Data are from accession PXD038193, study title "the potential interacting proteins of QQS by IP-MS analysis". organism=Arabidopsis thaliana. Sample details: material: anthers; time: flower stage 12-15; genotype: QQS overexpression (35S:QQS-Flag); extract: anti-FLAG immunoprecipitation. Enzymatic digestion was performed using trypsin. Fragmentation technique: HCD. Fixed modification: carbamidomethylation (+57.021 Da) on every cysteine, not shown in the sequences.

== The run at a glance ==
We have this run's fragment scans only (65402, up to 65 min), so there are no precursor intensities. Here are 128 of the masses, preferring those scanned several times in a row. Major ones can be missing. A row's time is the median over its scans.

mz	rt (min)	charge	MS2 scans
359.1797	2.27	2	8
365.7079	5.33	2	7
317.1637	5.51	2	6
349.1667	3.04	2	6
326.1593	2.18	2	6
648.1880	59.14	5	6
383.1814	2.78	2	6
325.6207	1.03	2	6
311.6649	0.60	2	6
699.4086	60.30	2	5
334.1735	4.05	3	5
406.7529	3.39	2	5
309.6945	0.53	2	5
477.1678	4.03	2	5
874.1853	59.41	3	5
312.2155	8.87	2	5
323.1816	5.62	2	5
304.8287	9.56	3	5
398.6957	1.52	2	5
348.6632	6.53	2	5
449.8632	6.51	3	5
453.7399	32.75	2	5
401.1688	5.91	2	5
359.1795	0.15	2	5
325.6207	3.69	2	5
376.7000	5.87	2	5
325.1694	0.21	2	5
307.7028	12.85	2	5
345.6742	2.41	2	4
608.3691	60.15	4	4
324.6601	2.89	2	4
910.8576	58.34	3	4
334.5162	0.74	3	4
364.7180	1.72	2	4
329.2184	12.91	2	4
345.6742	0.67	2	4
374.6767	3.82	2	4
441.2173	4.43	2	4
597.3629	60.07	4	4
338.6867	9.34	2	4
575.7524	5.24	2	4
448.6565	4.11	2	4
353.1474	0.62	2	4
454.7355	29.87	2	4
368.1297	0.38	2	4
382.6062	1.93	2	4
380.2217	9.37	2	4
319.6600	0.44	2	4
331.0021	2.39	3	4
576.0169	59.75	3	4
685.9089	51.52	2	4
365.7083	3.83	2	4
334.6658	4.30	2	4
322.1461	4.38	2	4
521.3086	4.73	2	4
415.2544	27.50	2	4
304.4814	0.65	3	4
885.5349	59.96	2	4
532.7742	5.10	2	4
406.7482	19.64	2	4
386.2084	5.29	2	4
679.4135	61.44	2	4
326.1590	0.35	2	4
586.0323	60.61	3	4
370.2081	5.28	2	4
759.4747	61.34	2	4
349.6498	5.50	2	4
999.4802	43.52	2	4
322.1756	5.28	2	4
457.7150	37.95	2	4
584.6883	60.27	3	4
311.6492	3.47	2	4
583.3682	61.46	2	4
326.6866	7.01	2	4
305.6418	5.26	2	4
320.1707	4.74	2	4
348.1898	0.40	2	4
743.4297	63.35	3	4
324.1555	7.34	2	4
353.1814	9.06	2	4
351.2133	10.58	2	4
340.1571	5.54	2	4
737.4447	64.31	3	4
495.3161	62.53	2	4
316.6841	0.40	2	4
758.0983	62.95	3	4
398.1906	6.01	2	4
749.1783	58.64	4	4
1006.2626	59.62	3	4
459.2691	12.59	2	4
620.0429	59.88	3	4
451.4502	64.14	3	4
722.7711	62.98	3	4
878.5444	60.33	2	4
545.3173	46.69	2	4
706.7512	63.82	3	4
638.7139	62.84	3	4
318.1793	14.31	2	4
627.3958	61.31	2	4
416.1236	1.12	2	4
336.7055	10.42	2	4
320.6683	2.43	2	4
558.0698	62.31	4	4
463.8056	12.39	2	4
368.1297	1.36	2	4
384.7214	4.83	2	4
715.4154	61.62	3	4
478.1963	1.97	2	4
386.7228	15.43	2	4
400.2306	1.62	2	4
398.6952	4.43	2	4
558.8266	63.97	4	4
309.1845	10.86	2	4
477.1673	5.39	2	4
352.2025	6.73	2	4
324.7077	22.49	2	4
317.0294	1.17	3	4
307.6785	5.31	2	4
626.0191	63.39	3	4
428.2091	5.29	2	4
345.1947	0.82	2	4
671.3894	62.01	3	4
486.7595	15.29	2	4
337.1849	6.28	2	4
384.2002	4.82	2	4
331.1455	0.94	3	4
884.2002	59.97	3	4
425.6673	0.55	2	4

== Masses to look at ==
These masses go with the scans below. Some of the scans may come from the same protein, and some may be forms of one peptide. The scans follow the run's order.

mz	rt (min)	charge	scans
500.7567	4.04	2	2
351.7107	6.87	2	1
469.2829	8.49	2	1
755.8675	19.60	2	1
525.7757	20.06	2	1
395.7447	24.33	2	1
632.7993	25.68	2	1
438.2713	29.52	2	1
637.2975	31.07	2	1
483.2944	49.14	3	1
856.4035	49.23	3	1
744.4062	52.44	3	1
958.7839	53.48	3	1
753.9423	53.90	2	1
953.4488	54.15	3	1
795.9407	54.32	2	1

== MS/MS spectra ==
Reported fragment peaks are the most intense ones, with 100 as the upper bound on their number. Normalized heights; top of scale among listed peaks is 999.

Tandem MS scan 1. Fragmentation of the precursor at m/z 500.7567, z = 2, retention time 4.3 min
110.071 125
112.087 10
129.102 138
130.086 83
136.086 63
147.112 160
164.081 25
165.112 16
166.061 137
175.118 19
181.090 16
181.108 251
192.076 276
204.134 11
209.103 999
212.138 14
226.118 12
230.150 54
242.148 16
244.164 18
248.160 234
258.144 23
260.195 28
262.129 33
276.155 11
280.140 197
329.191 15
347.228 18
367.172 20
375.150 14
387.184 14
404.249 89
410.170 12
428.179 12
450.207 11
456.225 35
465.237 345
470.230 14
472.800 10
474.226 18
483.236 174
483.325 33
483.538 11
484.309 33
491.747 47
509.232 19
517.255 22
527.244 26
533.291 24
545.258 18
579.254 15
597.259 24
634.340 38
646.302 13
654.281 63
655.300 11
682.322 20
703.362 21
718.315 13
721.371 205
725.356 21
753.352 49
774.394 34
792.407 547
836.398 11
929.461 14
Assigned peaks: 110.071 [imm. H]; 129.102 [y1-H2O]; 130.086 [y1-NH3]; 147.112 [y1]; 181.108 [a2]; 209.103 [b2]; 230.150 [y2-H2O]; 248.160 [y2]; 258.144 [y5-H2O(2+)]; 262.129 [b3-H2O]; 280.140 [b3]; 347.228 [y3]; 367.172 [b4]; 375.150 [STEG internal]; 387.184 [TEGV internal]; 404.249 [y4]; 450.207 [b5-H2O]; 465.237 [y9(2+)]; 491.747 [precursor-H2O(2+)]; 533.291 [y5]; 579.254 [b6-H2O]; 597.259 [b6]; 634.340 [y6]; 654.281 [b7]; 703.362 [y7-H2O]; 721.371 [y7]; 725.356 [a8]; 753.352 [b8]; 774.394 [y8-H2O]; 792.407 [y8]; 929.461 [y9]
Matches:
  AHASTEGVTK 0.99
Protein: Phosphoglycerate kinase 1, chloroplastic (PGK1, Q9LD57) (or a close relative)

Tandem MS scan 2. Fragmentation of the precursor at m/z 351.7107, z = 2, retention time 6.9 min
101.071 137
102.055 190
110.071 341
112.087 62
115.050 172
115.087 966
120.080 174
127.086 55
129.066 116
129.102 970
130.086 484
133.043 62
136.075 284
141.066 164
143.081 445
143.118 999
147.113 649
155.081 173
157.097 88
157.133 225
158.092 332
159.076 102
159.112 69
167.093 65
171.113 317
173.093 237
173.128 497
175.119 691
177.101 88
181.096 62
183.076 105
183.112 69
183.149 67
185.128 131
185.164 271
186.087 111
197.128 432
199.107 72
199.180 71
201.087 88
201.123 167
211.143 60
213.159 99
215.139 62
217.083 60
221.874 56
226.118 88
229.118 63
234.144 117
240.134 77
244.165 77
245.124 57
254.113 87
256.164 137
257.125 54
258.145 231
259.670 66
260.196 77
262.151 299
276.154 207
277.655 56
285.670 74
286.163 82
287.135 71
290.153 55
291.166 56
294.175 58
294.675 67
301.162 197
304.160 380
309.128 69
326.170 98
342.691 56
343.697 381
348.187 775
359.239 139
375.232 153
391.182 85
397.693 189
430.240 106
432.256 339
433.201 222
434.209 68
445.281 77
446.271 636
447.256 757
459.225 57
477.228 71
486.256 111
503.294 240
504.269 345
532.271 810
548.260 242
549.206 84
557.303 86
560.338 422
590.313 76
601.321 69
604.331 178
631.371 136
Assigned peaks: 115.087 [a2]; 129.102 [y1-H2O]; 130.086 [y1-NH3]; 143.081 [b2]; 147.113 [y1]; 234.144 [y2]; 256.164 [b3]; 291.166 [y3]; 348.187 [y4]; 447.256 [y5]; 560.338 [y6]; 631.371 [y7]
Matches:
  AAIVGGSK 0.99
Protein: Phosphoglycerate kinase 1, chloroplastic (PGK1, Q9LD57) (or a close relative)

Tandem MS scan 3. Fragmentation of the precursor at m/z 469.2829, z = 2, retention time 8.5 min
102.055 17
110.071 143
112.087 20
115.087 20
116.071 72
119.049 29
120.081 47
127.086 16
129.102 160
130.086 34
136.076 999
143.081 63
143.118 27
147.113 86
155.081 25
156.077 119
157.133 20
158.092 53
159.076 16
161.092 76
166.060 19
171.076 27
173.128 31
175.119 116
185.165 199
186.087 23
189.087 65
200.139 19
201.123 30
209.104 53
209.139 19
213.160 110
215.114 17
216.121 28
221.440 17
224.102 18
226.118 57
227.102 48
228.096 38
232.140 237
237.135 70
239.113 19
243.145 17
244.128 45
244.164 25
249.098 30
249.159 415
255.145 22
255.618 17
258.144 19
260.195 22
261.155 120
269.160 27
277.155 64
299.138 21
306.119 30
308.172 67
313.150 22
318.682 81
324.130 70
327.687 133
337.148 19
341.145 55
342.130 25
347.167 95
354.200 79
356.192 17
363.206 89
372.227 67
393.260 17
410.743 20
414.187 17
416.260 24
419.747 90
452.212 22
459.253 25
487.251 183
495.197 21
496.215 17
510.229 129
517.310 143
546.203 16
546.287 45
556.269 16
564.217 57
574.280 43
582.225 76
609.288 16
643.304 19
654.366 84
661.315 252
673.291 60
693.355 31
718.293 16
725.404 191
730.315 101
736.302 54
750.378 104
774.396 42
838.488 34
Assigned peaks: 110.071 [imm. H]; 112.087 [imm. R-NH3]; 158.092 [y1-NH3]; 175.119 [y1]; 185.165 [a2]; 213.160 [b2]; 318.682 [y5-H2O(2+)]; 327.687 [y5(2+)]; 354.200 [y6-H2O(2+)]; 363.206 [y6(2+)]; 410.743 [y7-H2O(2+)]; 416.260 [y3]; 419.747 [y7(2+)]; 517.310 [y4]; 654.366 [y5]; 725.404 [y6]; 838.488 [y7]
Matches:
  VLAHTQIR 0.99
Protein: Large ribosomal subunit protein uL3z (ARP1, P17094) (or a close relative)

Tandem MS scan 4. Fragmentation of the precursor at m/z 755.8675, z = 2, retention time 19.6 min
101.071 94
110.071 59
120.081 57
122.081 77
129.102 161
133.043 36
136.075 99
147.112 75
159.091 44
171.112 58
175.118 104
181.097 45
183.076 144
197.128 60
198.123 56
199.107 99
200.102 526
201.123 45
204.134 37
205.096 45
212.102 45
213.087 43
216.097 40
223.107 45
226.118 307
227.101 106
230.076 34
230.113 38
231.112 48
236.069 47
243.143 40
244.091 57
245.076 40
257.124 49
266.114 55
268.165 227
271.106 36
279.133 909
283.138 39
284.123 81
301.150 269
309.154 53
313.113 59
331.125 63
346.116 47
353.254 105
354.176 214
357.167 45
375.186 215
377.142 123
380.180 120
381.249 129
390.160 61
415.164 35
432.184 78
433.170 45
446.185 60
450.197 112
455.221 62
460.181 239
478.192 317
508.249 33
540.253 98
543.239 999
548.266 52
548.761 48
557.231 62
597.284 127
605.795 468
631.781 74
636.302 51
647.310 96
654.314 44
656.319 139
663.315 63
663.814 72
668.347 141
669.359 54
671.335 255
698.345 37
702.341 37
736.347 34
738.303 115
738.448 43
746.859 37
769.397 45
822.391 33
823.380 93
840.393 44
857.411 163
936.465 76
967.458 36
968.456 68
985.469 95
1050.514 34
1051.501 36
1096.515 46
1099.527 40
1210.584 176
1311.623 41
Assigned peaks: 101.071 [imm. Q]; 159.091 [imm. W]; 171.112 [TP-CO internal]; 181.097 [TP-H2O internal]; 183.076 [b2-NH3]; 198.123 [PQ-CO internal]; 199.107 [TP internal]; 200.102 [b2]; 212.102 [QT-H2O internal]; 216.097 [SQ internal]; 226.118 [PQ internal]; 230.113 [QT internal]; 244.091 [y2-H2O]; 245.076 [y2-NH3]; 257.124 [QQ internal]; 283.138 [b3-H2O]; 284.123 [b3-NH3]; 301.150 [b3]; 331.125 [y3-H2O]; 354.176 [PQQ internal]; 446.185 [y4]; 455.221 [QTPQ internal]; 508.249 [b5-H2O]; 540.253 [PQQW internal]; 543.239 [y5]; 548.266 [y9-H2O(2+)]; 548.761 [y9-NH3(2+)]; 597.284 [y10-NH3(2+)]; 605.795 [y10(2+)]; 636.302 [b6-H2O]; 647.310 [y11-H2O(2+)]; 654.314 [b6]; 656.319 [y11(2+)]; 668.347 [PQQWK internal]; 671.335 [y6]; 746.859 [precursor-H2O(2+)]; 822.391 [b7-H2O]; 823.380 [b7-NH3]; 840.393 [b7]; 857.411 [y7]; 967.458 [y8-H2O]; 985.469 [y8]; 1096.515 [y9-NH3]; 1210.584 [y10]; 1311.623 [y11]
Matches:
  AQTPQQWKPPSQD 0.99
Protein: Protein BOLA2 (BOLA2, Q9FIC3)

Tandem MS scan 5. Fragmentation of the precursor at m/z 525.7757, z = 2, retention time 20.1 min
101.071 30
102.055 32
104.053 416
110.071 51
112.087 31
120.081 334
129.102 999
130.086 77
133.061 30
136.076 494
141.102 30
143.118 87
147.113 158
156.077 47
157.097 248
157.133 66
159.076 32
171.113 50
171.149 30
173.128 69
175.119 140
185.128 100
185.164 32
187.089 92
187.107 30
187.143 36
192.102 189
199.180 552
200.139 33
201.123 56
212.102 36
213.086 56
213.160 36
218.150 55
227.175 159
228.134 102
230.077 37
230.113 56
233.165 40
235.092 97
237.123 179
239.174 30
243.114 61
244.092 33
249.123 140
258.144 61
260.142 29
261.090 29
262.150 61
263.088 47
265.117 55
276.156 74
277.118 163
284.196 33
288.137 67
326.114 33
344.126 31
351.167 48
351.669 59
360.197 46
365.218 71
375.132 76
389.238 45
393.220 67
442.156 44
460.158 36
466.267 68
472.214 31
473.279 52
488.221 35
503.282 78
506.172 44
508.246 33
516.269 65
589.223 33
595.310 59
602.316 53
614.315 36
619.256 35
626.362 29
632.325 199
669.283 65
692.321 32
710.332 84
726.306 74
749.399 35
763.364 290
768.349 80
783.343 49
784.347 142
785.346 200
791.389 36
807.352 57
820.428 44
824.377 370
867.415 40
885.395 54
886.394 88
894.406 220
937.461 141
Assigned peaks: 102.055 [imm. E]; 120.081 [imm. F]; 129.102 [y1-H2O]; 130.086 [y1-NH3]; 147.113 [y1]; 199.180 [a2]; 200.139 [y2-H2O]; 201.123 [y2-NH3]; 218.150 [y2]; 227.175 [b2]; 365.218 [y3]; 466.267 [y4]; 595.310 [y5]; 692.321 [y6-H2O]; 710.332 [y6]; 807.352 [y7-NH3]; 824.377 [y7]; 937.461 [y8]
Matches:
  ILNDETFAK 0.99
Protein: D-3-phosphoglycerate dehydrogenase 1, chloroplastic (PGDH1, O49485)

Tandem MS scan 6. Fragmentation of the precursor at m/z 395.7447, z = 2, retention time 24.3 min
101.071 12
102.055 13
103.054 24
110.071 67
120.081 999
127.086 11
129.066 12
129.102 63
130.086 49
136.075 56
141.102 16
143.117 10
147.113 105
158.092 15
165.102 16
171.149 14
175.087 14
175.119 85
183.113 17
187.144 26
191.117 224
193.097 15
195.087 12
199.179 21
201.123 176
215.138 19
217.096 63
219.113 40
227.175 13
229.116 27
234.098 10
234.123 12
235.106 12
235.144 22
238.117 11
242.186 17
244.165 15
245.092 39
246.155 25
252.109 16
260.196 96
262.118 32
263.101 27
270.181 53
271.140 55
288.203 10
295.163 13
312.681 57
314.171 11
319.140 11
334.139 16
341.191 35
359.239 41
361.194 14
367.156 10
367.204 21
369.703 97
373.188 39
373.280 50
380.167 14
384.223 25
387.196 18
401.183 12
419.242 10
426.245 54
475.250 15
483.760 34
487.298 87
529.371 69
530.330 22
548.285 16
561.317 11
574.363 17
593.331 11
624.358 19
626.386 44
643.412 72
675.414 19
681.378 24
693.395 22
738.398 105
Assigned peaks: 120.081 [imm. F]; 129.102 [y1-H2O]; 130.086 [y1-NH3]; 147.113 [y1]; 199.179 [IL-CO internal]; 227.175 [IL internal]; 234.123 [a2]; 242.186 [y2-H2O]; 245.092 [b2-NH3]; 260.196 [y2]; 262.118 [b2]; 270.181 [GVI internal]; 271.140 [NGV internal]; 319.140 [b3]; 373.280 [y3]; 384.223 [NGVI internal]; 401.183 [b4-NH3]; 529.371 [y5]; 626.386 [y6-NH3]; 643.412 [y6]
Matches:
  FNGVILK 0.99
Protein: Large ribosomal subunit protein eL18y (RPL18B, P42791)
Probably co-isolated: AFDLGGHQIAR, 3+, precursor 395.54. Ions: 175.119 [y1]; 219.113 [b2]; 246.155 [y2]; 334.139 [b3]; 359.239 [y3]; 487.298 [y4]; 624.358 [y5]; 681.378 [y6]; 738.398 [y7]

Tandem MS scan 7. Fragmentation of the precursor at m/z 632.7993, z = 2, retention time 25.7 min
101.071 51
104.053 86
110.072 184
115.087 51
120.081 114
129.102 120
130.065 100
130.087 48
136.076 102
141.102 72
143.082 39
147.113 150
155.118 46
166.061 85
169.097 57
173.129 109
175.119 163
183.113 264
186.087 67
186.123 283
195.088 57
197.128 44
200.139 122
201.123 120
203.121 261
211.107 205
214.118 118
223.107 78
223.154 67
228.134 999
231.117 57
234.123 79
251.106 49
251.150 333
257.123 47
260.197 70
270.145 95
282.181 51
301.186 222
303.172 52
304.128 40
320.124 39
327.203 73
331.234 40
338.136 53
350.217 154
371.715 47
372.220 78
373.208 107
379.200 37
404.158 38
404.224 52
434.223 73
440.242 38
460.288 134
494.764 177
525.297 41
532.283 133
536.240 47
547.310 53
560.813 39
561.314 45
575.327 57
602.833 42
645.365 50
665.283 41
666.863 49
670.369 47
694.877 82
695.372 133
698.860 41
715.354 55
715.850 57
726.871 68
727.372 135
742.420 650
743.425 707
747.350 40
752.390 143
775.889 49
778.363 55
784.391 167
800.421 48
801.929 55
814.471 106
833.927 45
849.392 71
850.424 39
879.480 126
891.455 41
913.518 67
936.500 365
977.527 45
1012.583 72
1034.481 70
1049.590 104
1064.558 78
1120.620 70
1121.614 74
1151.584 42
Assigned peaks: 104.053 [imm. M]; 129.102 [y1-H2O]; 130.087 [y1-NH3]; 147.113 [y1]; 203.121 [a2]; 231.117 [b2]; 536.240 [y4]; 665.283 [y5]; 778.363 [y6]; 849.392 [y7]; 1034.481 [y9]
Matches:
  MVNAALEEEMK 0.90
Protein: Protein BOLA2 (BOLA2, Q9FIC3)
Probably co-isolated: INVNGGAM(ox)AIGHPLGATGAR, 3+, precursor 631.66. Ions: 175.119 [y1]; 228.134 [b2]; 327.203 [b3]; 404.224 [y4]; 532.283 [y6]; 645.365 [y7]; 742.420 [y8]; 879.480 [y9]; 936.500 [y10]; 1049.590 [y11]; 1120.620 [y12]

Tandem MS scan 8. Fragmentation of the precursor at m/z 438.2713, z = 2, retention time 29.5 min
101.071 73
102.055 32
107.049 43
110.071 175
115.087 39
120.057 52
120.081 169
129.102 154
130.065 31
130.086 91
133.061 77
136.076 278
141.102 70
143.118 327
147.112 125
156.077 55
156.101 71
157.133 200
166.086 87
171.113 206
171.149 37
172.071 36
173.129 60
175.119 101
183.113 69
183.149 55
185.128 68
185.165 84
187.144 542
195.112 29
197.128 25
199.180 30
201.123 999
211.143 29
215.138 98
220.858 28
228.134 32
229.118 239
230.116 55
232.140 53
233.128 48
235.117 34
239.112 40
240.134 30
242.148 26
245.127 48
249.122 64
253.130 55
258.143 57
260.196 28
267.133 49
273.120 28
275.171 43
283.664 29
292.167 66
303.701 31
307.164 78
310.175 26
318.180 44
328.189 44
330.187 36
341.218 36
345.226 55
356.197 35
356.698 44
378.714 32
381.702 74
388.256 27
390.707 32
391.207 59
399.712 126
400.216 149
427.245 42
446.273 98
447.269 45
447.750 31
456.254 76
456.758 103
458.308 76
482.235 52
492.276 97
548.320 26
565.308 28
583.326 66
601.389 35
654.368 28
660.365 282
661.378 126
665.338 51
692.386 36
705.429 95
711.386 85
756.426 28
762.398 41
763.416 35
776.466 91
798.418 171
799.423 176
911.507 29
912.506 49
Assigned peaks: 101.071 [imm. Q]; 120.081 [imm. F]; 129.102 [y1-H2O]; 130.086 [y1-NH3]; 143.118 [a2]; 147.112 [y1]; 171.113 [b2]; 228.134 [b3]; 258.143 [y2-NH3]; 275.171 [y2]; 388.256 [y3]; 705.429 [y6]; 776.466 [y7]
Matches:
  VAGFLLQK 0.80
  anything else 0.20
Protein: Phosphoglycerate kinase 1, chloroplastic (PGK1, Q9LD57) (or a close relative), if the peptide is right

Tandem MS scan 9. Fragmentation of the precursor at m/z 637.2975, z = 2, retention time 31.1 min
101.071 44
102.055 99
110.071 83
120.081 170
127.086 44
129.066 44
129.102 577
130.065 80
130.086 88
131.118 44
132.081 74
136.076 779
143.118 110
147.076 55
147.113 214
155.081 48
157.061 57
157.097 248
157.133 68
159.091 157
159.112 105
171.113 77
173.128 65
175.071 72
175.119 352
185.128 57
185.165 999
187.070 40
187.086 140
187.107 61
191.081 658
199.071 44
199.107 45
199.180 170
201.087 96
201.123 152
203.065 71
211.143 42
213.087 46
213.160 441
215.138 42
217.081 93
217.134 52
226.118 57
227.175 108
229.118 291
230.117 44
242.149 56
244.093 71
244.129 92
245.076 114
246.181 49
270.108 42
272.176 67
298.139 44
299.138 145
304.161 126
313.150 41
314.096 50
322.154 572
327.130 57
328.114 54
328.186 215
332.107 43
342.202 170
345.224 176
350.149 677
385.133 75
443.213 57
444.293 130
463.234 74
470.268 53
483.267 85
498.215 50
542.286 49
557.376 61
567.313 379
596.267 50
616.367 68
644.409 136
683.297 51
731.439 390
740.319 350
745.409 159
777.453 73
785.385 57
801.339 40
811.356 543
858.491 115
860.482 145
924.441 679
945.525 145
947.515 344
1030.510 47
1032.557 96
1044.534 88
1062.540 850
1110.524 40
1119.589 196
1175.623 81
Assigned peaks: 102.055 [imm. E]; 136.076 [imm. Y]; 159.091 [imm. W]; 175.119 [y1]; 242.149 [LAG internal]; 304.161 [y2]; 322.154 [a2]; 350.149 [b2]; 463.234 [b3]; 596.267 [y4]; 683.297 [y5]; 740.319 [y6]; 811.356 [y7]; 924.441 [y8]; 1110.524 [y9]
Matches:
  YWLAGSYEER 0.99
Protein: Phosphoribosylaminoimidazole-succinocarboxamide synthase, chloroplastic (PUR7, P38025)

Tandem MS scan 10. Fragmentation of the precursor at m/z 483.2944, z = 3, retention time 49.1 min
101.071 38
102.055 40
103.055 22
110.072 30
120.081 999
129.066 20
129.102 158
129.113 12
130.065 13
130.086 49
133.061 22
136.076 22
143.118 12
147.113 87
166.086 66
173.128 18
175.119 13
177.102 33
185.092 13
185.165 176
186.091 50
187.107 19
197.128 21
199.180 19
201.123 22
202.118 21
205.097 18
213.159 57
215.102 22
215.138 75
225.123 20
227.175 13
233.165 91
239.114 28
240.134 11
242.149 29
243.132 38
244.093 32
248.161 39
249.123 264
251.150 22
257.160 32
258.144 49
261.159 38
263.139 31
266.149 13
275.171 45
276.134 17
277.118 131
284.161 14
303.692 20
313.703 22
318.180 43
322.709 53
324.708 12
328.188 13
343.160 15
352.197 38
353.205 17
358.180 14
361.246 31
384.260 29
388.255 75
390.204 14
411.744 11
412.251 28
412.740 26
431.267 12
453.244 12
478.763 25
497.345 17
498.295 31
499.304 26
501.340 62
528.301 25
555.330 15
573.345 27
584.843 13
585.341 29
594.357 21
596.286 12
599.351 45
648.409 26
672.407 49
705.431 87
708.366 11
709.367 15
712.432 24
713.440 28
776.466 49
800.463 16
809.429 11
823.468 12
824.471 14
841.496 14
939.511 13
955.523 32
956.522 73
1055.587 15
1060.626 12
Assigned peaks: 101.071 [imm. Q]; 120.081 [imm. F]; 129.066 [AG internal]; 129.102 [y1-H2O]; 130.086 [y1-NH3]; 147.113 [y1]; 177.102 [GF-CO internal]; 185.092 [PS internal]; 187.107 [SV internal]; 199.180 [LL-CO internal]; 205.097 [GF internal]; 227.175 [LL internal]; 233.165 [a2]; 242.149 [LQ internal]; 257.160 [y2-H2O]; 258.144 [y2-NH3]; 261.159 [b2]; 266.149 [PSV-H2O internal]; 275.171 [y2]; 276.134 [AGF internal]; 284.161 [PSV internal]; 318.180 [GFL internal]; 324.708 [y5(2+)]; 388.255 [y3]; 431.267 [GFLL internal]; 501.340 [y4]; 555.330 [b5-H2O]; 573.345 [b5]; 594.357 [y11(2+)]; 648.409 [y5]; 672.407 [b6]; 705.431 [y6]; 776.466 [y7]; 800.463 [b8]; 1060.626 [b10]
Matches:
  FLKPSVAGFLLQK 0.99
Protein: Phosphoglycerate kinase 1, chloroplastic (PGK1, Q9LD57) (or a close relative)

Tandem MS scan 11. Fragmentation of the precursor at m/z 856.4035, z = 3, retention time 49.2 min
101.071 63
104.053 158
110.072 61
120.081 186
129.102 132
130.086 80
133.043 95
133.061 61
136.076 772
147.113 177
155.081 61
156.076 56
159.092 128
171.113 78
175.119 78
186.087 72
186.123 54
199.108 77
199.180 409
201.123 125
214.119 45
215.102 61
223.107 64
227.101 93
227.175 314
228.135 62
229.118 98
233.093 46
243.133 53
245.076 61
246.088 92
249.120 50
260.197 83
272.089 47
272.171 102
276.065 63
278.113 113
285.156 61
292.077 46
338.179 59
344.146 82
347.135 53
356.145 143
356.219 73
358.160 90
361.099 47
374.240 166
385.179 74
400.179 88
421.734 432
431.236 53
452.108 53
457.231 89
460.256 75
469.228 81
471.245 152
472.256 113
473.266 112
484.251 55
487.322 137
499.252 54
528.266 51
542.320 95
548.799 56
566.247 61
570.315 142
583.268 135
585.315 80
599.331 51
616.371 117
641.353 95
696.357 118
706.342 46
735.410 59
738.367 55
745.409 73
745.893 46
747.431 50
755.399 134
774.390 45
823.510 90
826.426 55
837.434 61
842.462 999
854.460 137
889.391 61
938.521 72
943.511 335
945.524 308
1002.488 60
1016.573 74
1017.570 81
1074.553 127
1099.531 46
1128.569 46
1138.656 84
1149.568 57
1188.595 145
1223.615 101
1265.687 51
Assigned peaks: 104.053 [imm. M]; 129.102 [y1-H2O]; 130.086 [y1-NH3]; 133.043 [imm. C(cam)]; 136.076 [imm. Y]; 147.113 [y1]; 171.113 [VA internal]; 186.087 [AN internal]; 186.123 [NV-CO internal]; 199.108 [TP internal]; 199.180 [a2]; 214.119 [NV internal]; 215.102 [DV internal]; 227.101 [PE internal]; 227.175 [b2]; 228.135 [LN internal]; 243.133 [LE internal]; 245.076 [ED internal]; 260.197 [y2]; 276.065 [DC internal]; 278.113 [YN internal]; 285.156 [VAN internal]; 344.146 [EDV internal]; 347.135 [NMT internal]; 356.145 [PEE internal]; 356.219 [b3]; 358.160 [LED internal]; 374.240 [y3]; 421.734 [y7(2+)]; 457.231 [LEDV internal]; 469.228 [PEEL internal]; 471.245 [b4]; 472.256 [y8(2+)]; 487.322 [y4]; 542.320 [a5]; 570.315 [b5]; 583.268 [PEELN internal]; 616.371 [y5]; 641.353 [b6]; 696.357 [PEELNI internal]; 738.367 [b7-NH3]; 745.409 [y6]; 755.399 [b7]; 837.434 [b8-NH3]; 842.462 [y7]; 854.460 [b8]; 943.511 [y8]; 1074.553 [y9]; 1188.595 [y10]
Matches:
  LLEDVANVDCSYNMTPEELNIK 0.99
Protein: D-3-phosphoglycerate dehydrogenase 1, chloroplastic (PGDH1, O49485)

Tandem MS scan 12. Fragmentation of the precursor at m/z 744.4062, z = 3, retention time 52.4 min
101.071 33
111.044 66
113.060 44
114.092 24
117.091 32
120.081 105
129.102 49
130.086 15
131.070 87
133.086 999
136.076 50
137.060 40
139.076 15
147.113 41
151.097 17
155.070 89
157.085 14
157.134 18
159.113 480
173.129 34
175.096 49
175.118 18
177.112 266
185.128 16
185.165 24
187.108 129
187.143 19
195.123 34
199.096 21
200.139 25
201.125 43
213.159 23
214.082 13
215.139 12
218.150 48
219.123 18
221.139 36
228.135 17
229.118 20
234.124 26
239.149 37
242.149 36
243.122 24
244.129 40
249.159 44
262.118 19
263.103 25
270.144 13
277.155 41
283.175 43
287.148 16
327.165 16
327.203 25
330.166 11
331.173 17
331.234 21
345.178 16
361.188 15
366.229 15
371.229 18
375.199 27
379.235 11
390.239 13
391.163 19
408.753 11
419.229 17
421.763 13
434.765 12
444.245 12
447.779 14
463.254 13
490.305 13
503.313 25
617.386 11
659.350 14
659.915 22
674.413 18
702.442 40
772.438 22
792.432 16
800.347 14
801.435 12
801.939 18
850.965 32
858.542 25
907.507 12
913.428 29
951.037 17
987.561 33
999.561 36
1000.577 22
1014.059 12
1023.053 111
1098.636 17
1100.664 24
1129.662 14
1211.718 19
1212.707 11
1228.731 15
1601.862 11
Assigned peaks: 129.102 [y1-H2O]; 130.086 [y1-NH3]; 147.113 [y1]; 159.113 [a2]; 187.108 [b2]; 200.139 [y2-H2O]; 201.125 [y2-NH3]; 218.150 [y2]; 244.129 [b3]; 331.234 [y3]; 345.178 [GSSL internal]; 371.229 [KLE internal]; 674.413 [y6]; 792.432 [y14-H2O(2+)]; 801.435 [y14(2+)]; 801.939 [y14(2+) 13C]; 850.965 [y15(2+)]; 858.542 [y8]; 907.507 [y16(2+)]; 951.037 [y17(2+)]; 987.561 [y9]; 1014.059 [y19-H2O(2+)]; 1023.053 [y19(2+)]; 1100.664 [y10]; 1211.718 [y11-NH3]; 1228.731 [y11]; 1601.862 [y14]
Matches:
  SVGSSLVEEDKLELATELLAK 0.99
Protein: Phosphoglycerate kinase 1, chloroplastic (PGK1, Q9LD57)

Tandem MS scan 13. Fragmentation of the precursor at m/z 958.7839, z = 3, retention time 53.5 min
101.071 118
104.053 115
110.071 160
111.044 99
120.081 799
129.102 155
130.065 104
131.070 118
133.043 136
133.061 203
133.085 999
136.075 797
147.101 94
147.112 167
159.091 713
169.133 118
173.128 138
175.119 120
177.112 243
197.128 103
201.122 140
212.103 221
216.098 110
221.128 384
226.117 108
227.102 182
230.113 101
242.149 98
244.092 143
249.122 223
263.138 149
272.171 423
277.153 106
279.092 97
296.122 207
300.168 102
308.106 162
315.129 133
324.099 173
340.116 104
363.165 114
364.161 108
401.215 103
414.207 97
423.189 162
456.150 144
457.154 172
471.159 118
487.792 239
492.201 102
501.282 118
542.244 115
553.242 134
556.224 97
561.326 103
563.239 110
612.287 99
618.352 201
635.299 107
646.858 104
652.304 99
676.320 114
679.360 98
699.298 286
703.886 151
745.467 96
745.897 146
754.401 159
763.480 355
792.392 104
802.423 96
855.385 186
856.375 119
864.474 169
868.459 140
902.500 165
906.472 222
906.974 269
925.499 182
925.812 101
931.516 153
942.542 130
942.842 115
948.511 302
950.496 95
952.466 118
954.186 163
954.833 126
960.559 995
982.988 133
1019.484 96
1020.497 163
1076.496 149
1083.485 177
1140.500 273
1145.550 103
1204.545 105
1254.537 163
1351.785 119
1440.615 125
Assigned peaks: 101.071 [imm. Q]; 104.053 [imm. M]; 120.081 [imm. F]; 129.102 [y1-H2O]; 147.112 [y1]; 159.091 [imm. W]; 221.128 [a2]; 249.122 [b2]; 315.129 [NEA internal]; 363.165 [b3]; 423.189 [y3]; 492.201 [b4]; 542.244 [y9(2+)]; 563.239 [b5]; 635.299 [y5-CH4SO]; 676.320 [b6]; 699.298 [y5]; 855.385 [y7]; 1019.484 [y9-CH4SO]; 1076.496 [y10-CH4SO]; 1083.485 [y9]; 1140.500 [y10]; 1204.545 [b11-H2O]; 1254.537 [y11]; 1440.615 [y12]
Matches:
  TFNEALDTTQTVIWNGPMGVFEM(ox)EK 0.99
Protein: Phosphoglycerate kinase 1, chloroplastic (PGK1, Q9LD57)

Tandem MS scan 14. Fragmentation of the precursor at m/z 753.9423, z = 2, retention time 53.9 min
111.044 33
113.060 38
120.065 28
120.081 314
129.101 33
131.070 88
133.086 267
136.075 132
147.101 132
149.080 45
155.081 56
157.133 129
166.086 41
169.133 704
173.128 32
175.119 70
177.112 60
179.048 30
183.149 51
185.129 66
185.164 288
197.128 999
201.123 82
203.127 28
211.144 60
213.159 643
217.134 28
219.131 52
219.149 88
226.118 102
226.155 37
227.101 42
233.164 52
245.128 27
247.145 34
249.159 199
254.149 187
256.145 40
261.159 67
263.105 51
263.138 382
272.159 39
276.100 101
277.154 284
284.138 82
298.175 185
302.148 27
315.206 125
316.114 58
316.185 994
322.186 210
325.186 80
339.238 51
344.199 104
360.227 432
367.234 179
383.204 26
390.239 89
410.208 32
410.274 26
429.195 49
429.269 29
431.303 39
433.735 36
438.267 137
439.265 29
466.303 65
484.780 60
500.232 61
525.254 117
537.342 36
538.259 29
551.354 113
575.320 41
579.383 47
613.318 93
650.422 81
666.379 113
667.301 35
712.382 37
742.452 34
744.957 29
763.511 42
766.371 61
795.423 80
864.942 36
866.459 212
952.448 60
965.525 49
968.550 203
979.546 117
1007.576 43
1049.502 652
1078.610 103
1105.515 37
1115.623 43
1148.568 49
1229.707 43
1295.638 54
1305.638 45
Assigned peaks: 120.065 [y1]; 185.164 [a2]; 201.123 [y2-H2O]; 213.159 [b2]; 219.131 [y2]; 254.149 [PGV internal]; 298.175 [y3-H2O]; 316.114 [DEA internal]; 316.185 [y3]; 339.238 [a4]; 367.234 [b4]; 429.195 [ALDE internal]; 429.269 [y4]; 438.267 [PGVIA internal]; 466.303 [b5]; 551.354 [PGVIAL internal]; 579.383 [b6]; 650.422 [b7]; 763.511 [b8]; 1007.576 [b10]; 1078.610 [b11]
Matches:
  VLPGVIALDEAIPVT 0.99
Protein: Phosphoglycerate kinase 1, chloroplastic (PGK1, Q9LD57)

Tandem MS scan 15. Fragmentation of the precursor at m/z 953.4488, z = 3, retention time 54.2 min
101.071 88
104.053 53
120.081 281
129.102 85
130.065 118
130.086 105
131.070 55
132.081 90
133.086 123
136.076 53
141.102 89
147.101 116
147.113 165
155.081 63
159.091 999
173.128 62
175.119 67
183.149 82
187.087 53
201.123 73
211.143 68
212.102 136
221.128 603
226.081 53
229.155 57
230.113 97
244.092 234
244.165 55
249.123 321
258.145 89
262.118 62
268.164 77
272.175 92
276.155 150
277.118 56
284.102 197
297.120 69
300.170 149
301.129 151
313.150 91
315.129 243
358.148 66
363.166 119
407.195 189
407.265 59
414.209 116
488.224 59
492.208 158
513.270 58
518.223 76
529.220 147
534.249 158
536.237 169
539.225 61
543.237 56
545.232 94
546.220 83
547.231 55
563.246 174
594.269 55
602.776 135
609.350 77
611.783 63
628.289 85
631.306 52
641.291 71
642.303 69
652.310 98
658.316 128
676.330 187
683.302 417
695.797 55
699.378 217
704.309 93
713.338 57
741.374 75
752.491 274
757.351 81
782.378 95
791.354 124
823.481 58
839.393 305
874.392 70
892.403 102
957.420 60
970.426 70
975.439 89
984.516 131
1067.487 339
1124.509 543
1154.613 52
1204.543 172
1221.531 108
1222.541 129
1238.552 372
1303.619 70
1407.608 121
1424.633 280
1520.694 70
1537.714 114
Against scan 13, the neutral mass is about 16.01 Da lighter. Recurring here: scan 13's b2, b3, b4, b5, b6 and y1. Shifted by that mass, divided by the ion's charge: scan 13's y5 to 683.302, y7 to 839.393, y9 to 1067.487, y9(2+) to 534.249, y10 to 1124.509.
Assigned peaks: 101.071 [imm. Q]; 104.053 [imm. M]; 120.081 [imm. F]; 129.102 [y1-H2O]; 130.086 [y1-NH3]; 147.113 [y1]; 155.081 [GP internal]; 159.091 [imm. W]; 173.128 [TV-CO internal]; 201.123 [TV internal]; 212.102 [TQ-H2O internal]; 221.128 [a2]; 226.081 [NE-H2O internal]; 230.113 [TQ internal]; 244.092 [NE internal]; 249.123 [b2]; 258.145 [y2-H2O]; 262.118 [FN internal]; 272.175 [IW-CO internal]; 276.155 [y2]; 277.118 [FE internal]; 297.120 [NEA-H2O internal]; 300.170 [IW internal]; 301.129 [WN internal]; 315.129 [NEA internal]; 358.148 [WNG internal]; 363.166 [b3]; 407.195 [y3]; 414.209 [IWN internal]; 492.208 [b4]; 518.223 [y4-H2O]; 534.249 [y9(2+)]; 536.237 [y4]; 545.232 [b5-H2O]; 546.220 [b5-NH3]; 563.246 [b5]; 658.316 [b6-H2O]; 676.330 [b6]; 683.302 [y5]; 704.309 [y12-NH3(2+)]; 782.378 [y6]; 791.354 [b7]; 839.393 [y7]; 874.392 [b8-H2O]; 892.403 [b8]; 970.426 [y8]; 975.439 [b9-H2O]; 1067.487 [y9]; 1124.509 [y10]; 1204.543 [b11-H2O]; 1221.531 [y11-NH3]; 1222.541 [y11-NH3 13C]; 1238.552 [y11]; 1303.619 [b12-H2O]; 1407.608 [y12-NH3]; 1424.633 [y12]; 1520.694 [y13-NH3]; 1537.714 [y13]
Matches:
  TFNEALDTTQTVIWNGPMGVFEMEK 0.99
Protein: Phosphoglycerate kinase 1, chloroplastic (PGK1, Q9LD57)

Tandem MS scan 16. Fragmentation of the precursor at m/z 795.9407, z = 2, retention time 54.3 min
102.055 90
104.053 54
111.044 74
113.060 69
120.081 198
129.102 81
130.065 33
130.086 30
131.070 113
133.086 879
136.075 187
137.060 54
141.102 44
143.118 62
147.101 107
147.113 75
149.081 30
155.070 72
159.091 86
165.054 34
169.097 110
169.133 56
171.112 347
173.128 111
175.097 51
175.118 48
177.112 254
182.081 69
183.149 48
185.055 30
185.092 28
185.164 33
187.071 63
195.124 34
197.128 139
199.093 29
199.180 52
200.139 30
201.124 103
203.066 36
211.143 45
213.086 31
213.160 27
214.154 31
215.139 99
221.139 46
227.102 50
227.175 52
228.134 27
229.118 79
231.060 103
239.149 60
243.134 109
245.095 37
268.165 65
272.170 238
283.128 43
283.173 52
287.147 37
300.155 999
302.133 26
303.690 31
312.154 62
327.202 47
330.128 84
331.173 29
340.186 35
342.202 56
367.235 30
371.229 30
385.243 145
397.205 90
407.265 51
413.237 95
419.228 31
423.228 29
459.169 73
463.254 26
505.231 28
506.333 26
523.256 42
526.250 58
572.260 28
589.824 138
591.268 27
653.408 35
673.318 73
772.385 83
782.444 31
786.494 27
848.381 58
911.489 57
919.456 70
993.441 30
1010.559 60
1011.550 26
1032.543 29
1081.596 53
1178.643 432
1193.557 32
Assigned peaks: 102.055 [imm. E]; 120.081 [imm. F]; 129.102 [y1-H2O]; 130.086 [y1-NH3]; 143.118 [a2]; 147.113 [y1]; 171.112 [b2]; 268.165 [PAV internal]; 300.155 [b3]; 340.186 [EIP internal]; 385.243 [a4]; 397.205 [GEIP internal]; 407.265 [y3]; 413.237 [b4]; 505.231 [VEEF internal]; 506.333 [y4]; 523.256 [EFVF internal]; 526.250 [PAVEE internal]; 589.824 [y10(2+)]; 653.408 [y5]; 673.318 [PAVEEF internal]; 782.444 [y6]; 911.489 [y7]; 1010.559 [y8]; 1081.596 [y9]; 1178.643 [y10]
Matches:
  IGEIPAVEEFVFLK 0.99
Protein: D-3-phosphoglycerate dehydrogenase 1, chloroplastic (PGDH1, O49485)

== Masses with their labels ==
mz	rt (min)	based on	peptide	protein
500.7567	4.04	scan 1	AHASTEGVTK	PGK1 (or a close relative)
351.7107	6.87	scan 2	AAIVGGSK	PGK1 (or a close relative)
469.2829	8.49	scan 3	VLAHTQIR	ARP1 (or a close relative)
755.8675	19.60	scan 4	AQTPQQWKPPSQD	BOLA2
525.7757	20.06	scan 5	ILNDETFAK	PGDH1
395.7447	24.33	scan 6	FNGVILK	RPL18B
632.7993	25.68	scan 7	MVNAALEEEMK	BOLA2
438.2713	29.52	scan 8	VAGFLLQK (uncertain)	PGK1 (or a close relative), if the peptide is right
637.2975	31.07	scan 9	YWLAGSYEER	PUR7
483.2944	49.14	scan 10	FLKPSVAGFLLQK	PGK1 (or a close relative)
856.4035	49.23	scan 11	LLEDVANVDCSYNMTPEELNIK	PGDH1
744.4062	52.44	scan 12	SVGSSLVEEDKLELATELLAK	PGK1
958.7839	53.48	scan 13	TFNEALDTTQTVIWNGPMGVFEM(ox)EK	PGK1
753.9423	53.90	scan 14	VLPGVIALDEAIPVT	PGK1
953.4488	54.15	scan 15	TFNEALDTTQTVIWNGPMGVFEMEK	PGK1
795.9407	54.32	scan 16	IGEIPAVEEFVFLK	PGDH1

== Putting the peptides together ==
- Scans 1, 2, 10, 12, 13, 14 and 15: 6 peptides of Phosphoglycerate kinase 1, chloroplastic (PGK1, Q9LD57). These scans cover residues 231-253, 270-277, 312-332, 382-406 and 466-480 of its 481 residues. 3 of the peptides could also come from a close relative. Scan 8 may belong here too.
- Scans 4 and 7: 2 peptides of Protein BOLA2 (BOLA2, Q9FIC3). These scans cover residues 53-63 and 73-85 of its 93 residues.
- Scans 5, 11 and 16: 3 peptides of D-3-phosphoglycerate dehydrogenase 1, chloroplastic (PGDH1, O49485). These scans cover residues 77-98, 271-279 and 589-602 of its 603 residues.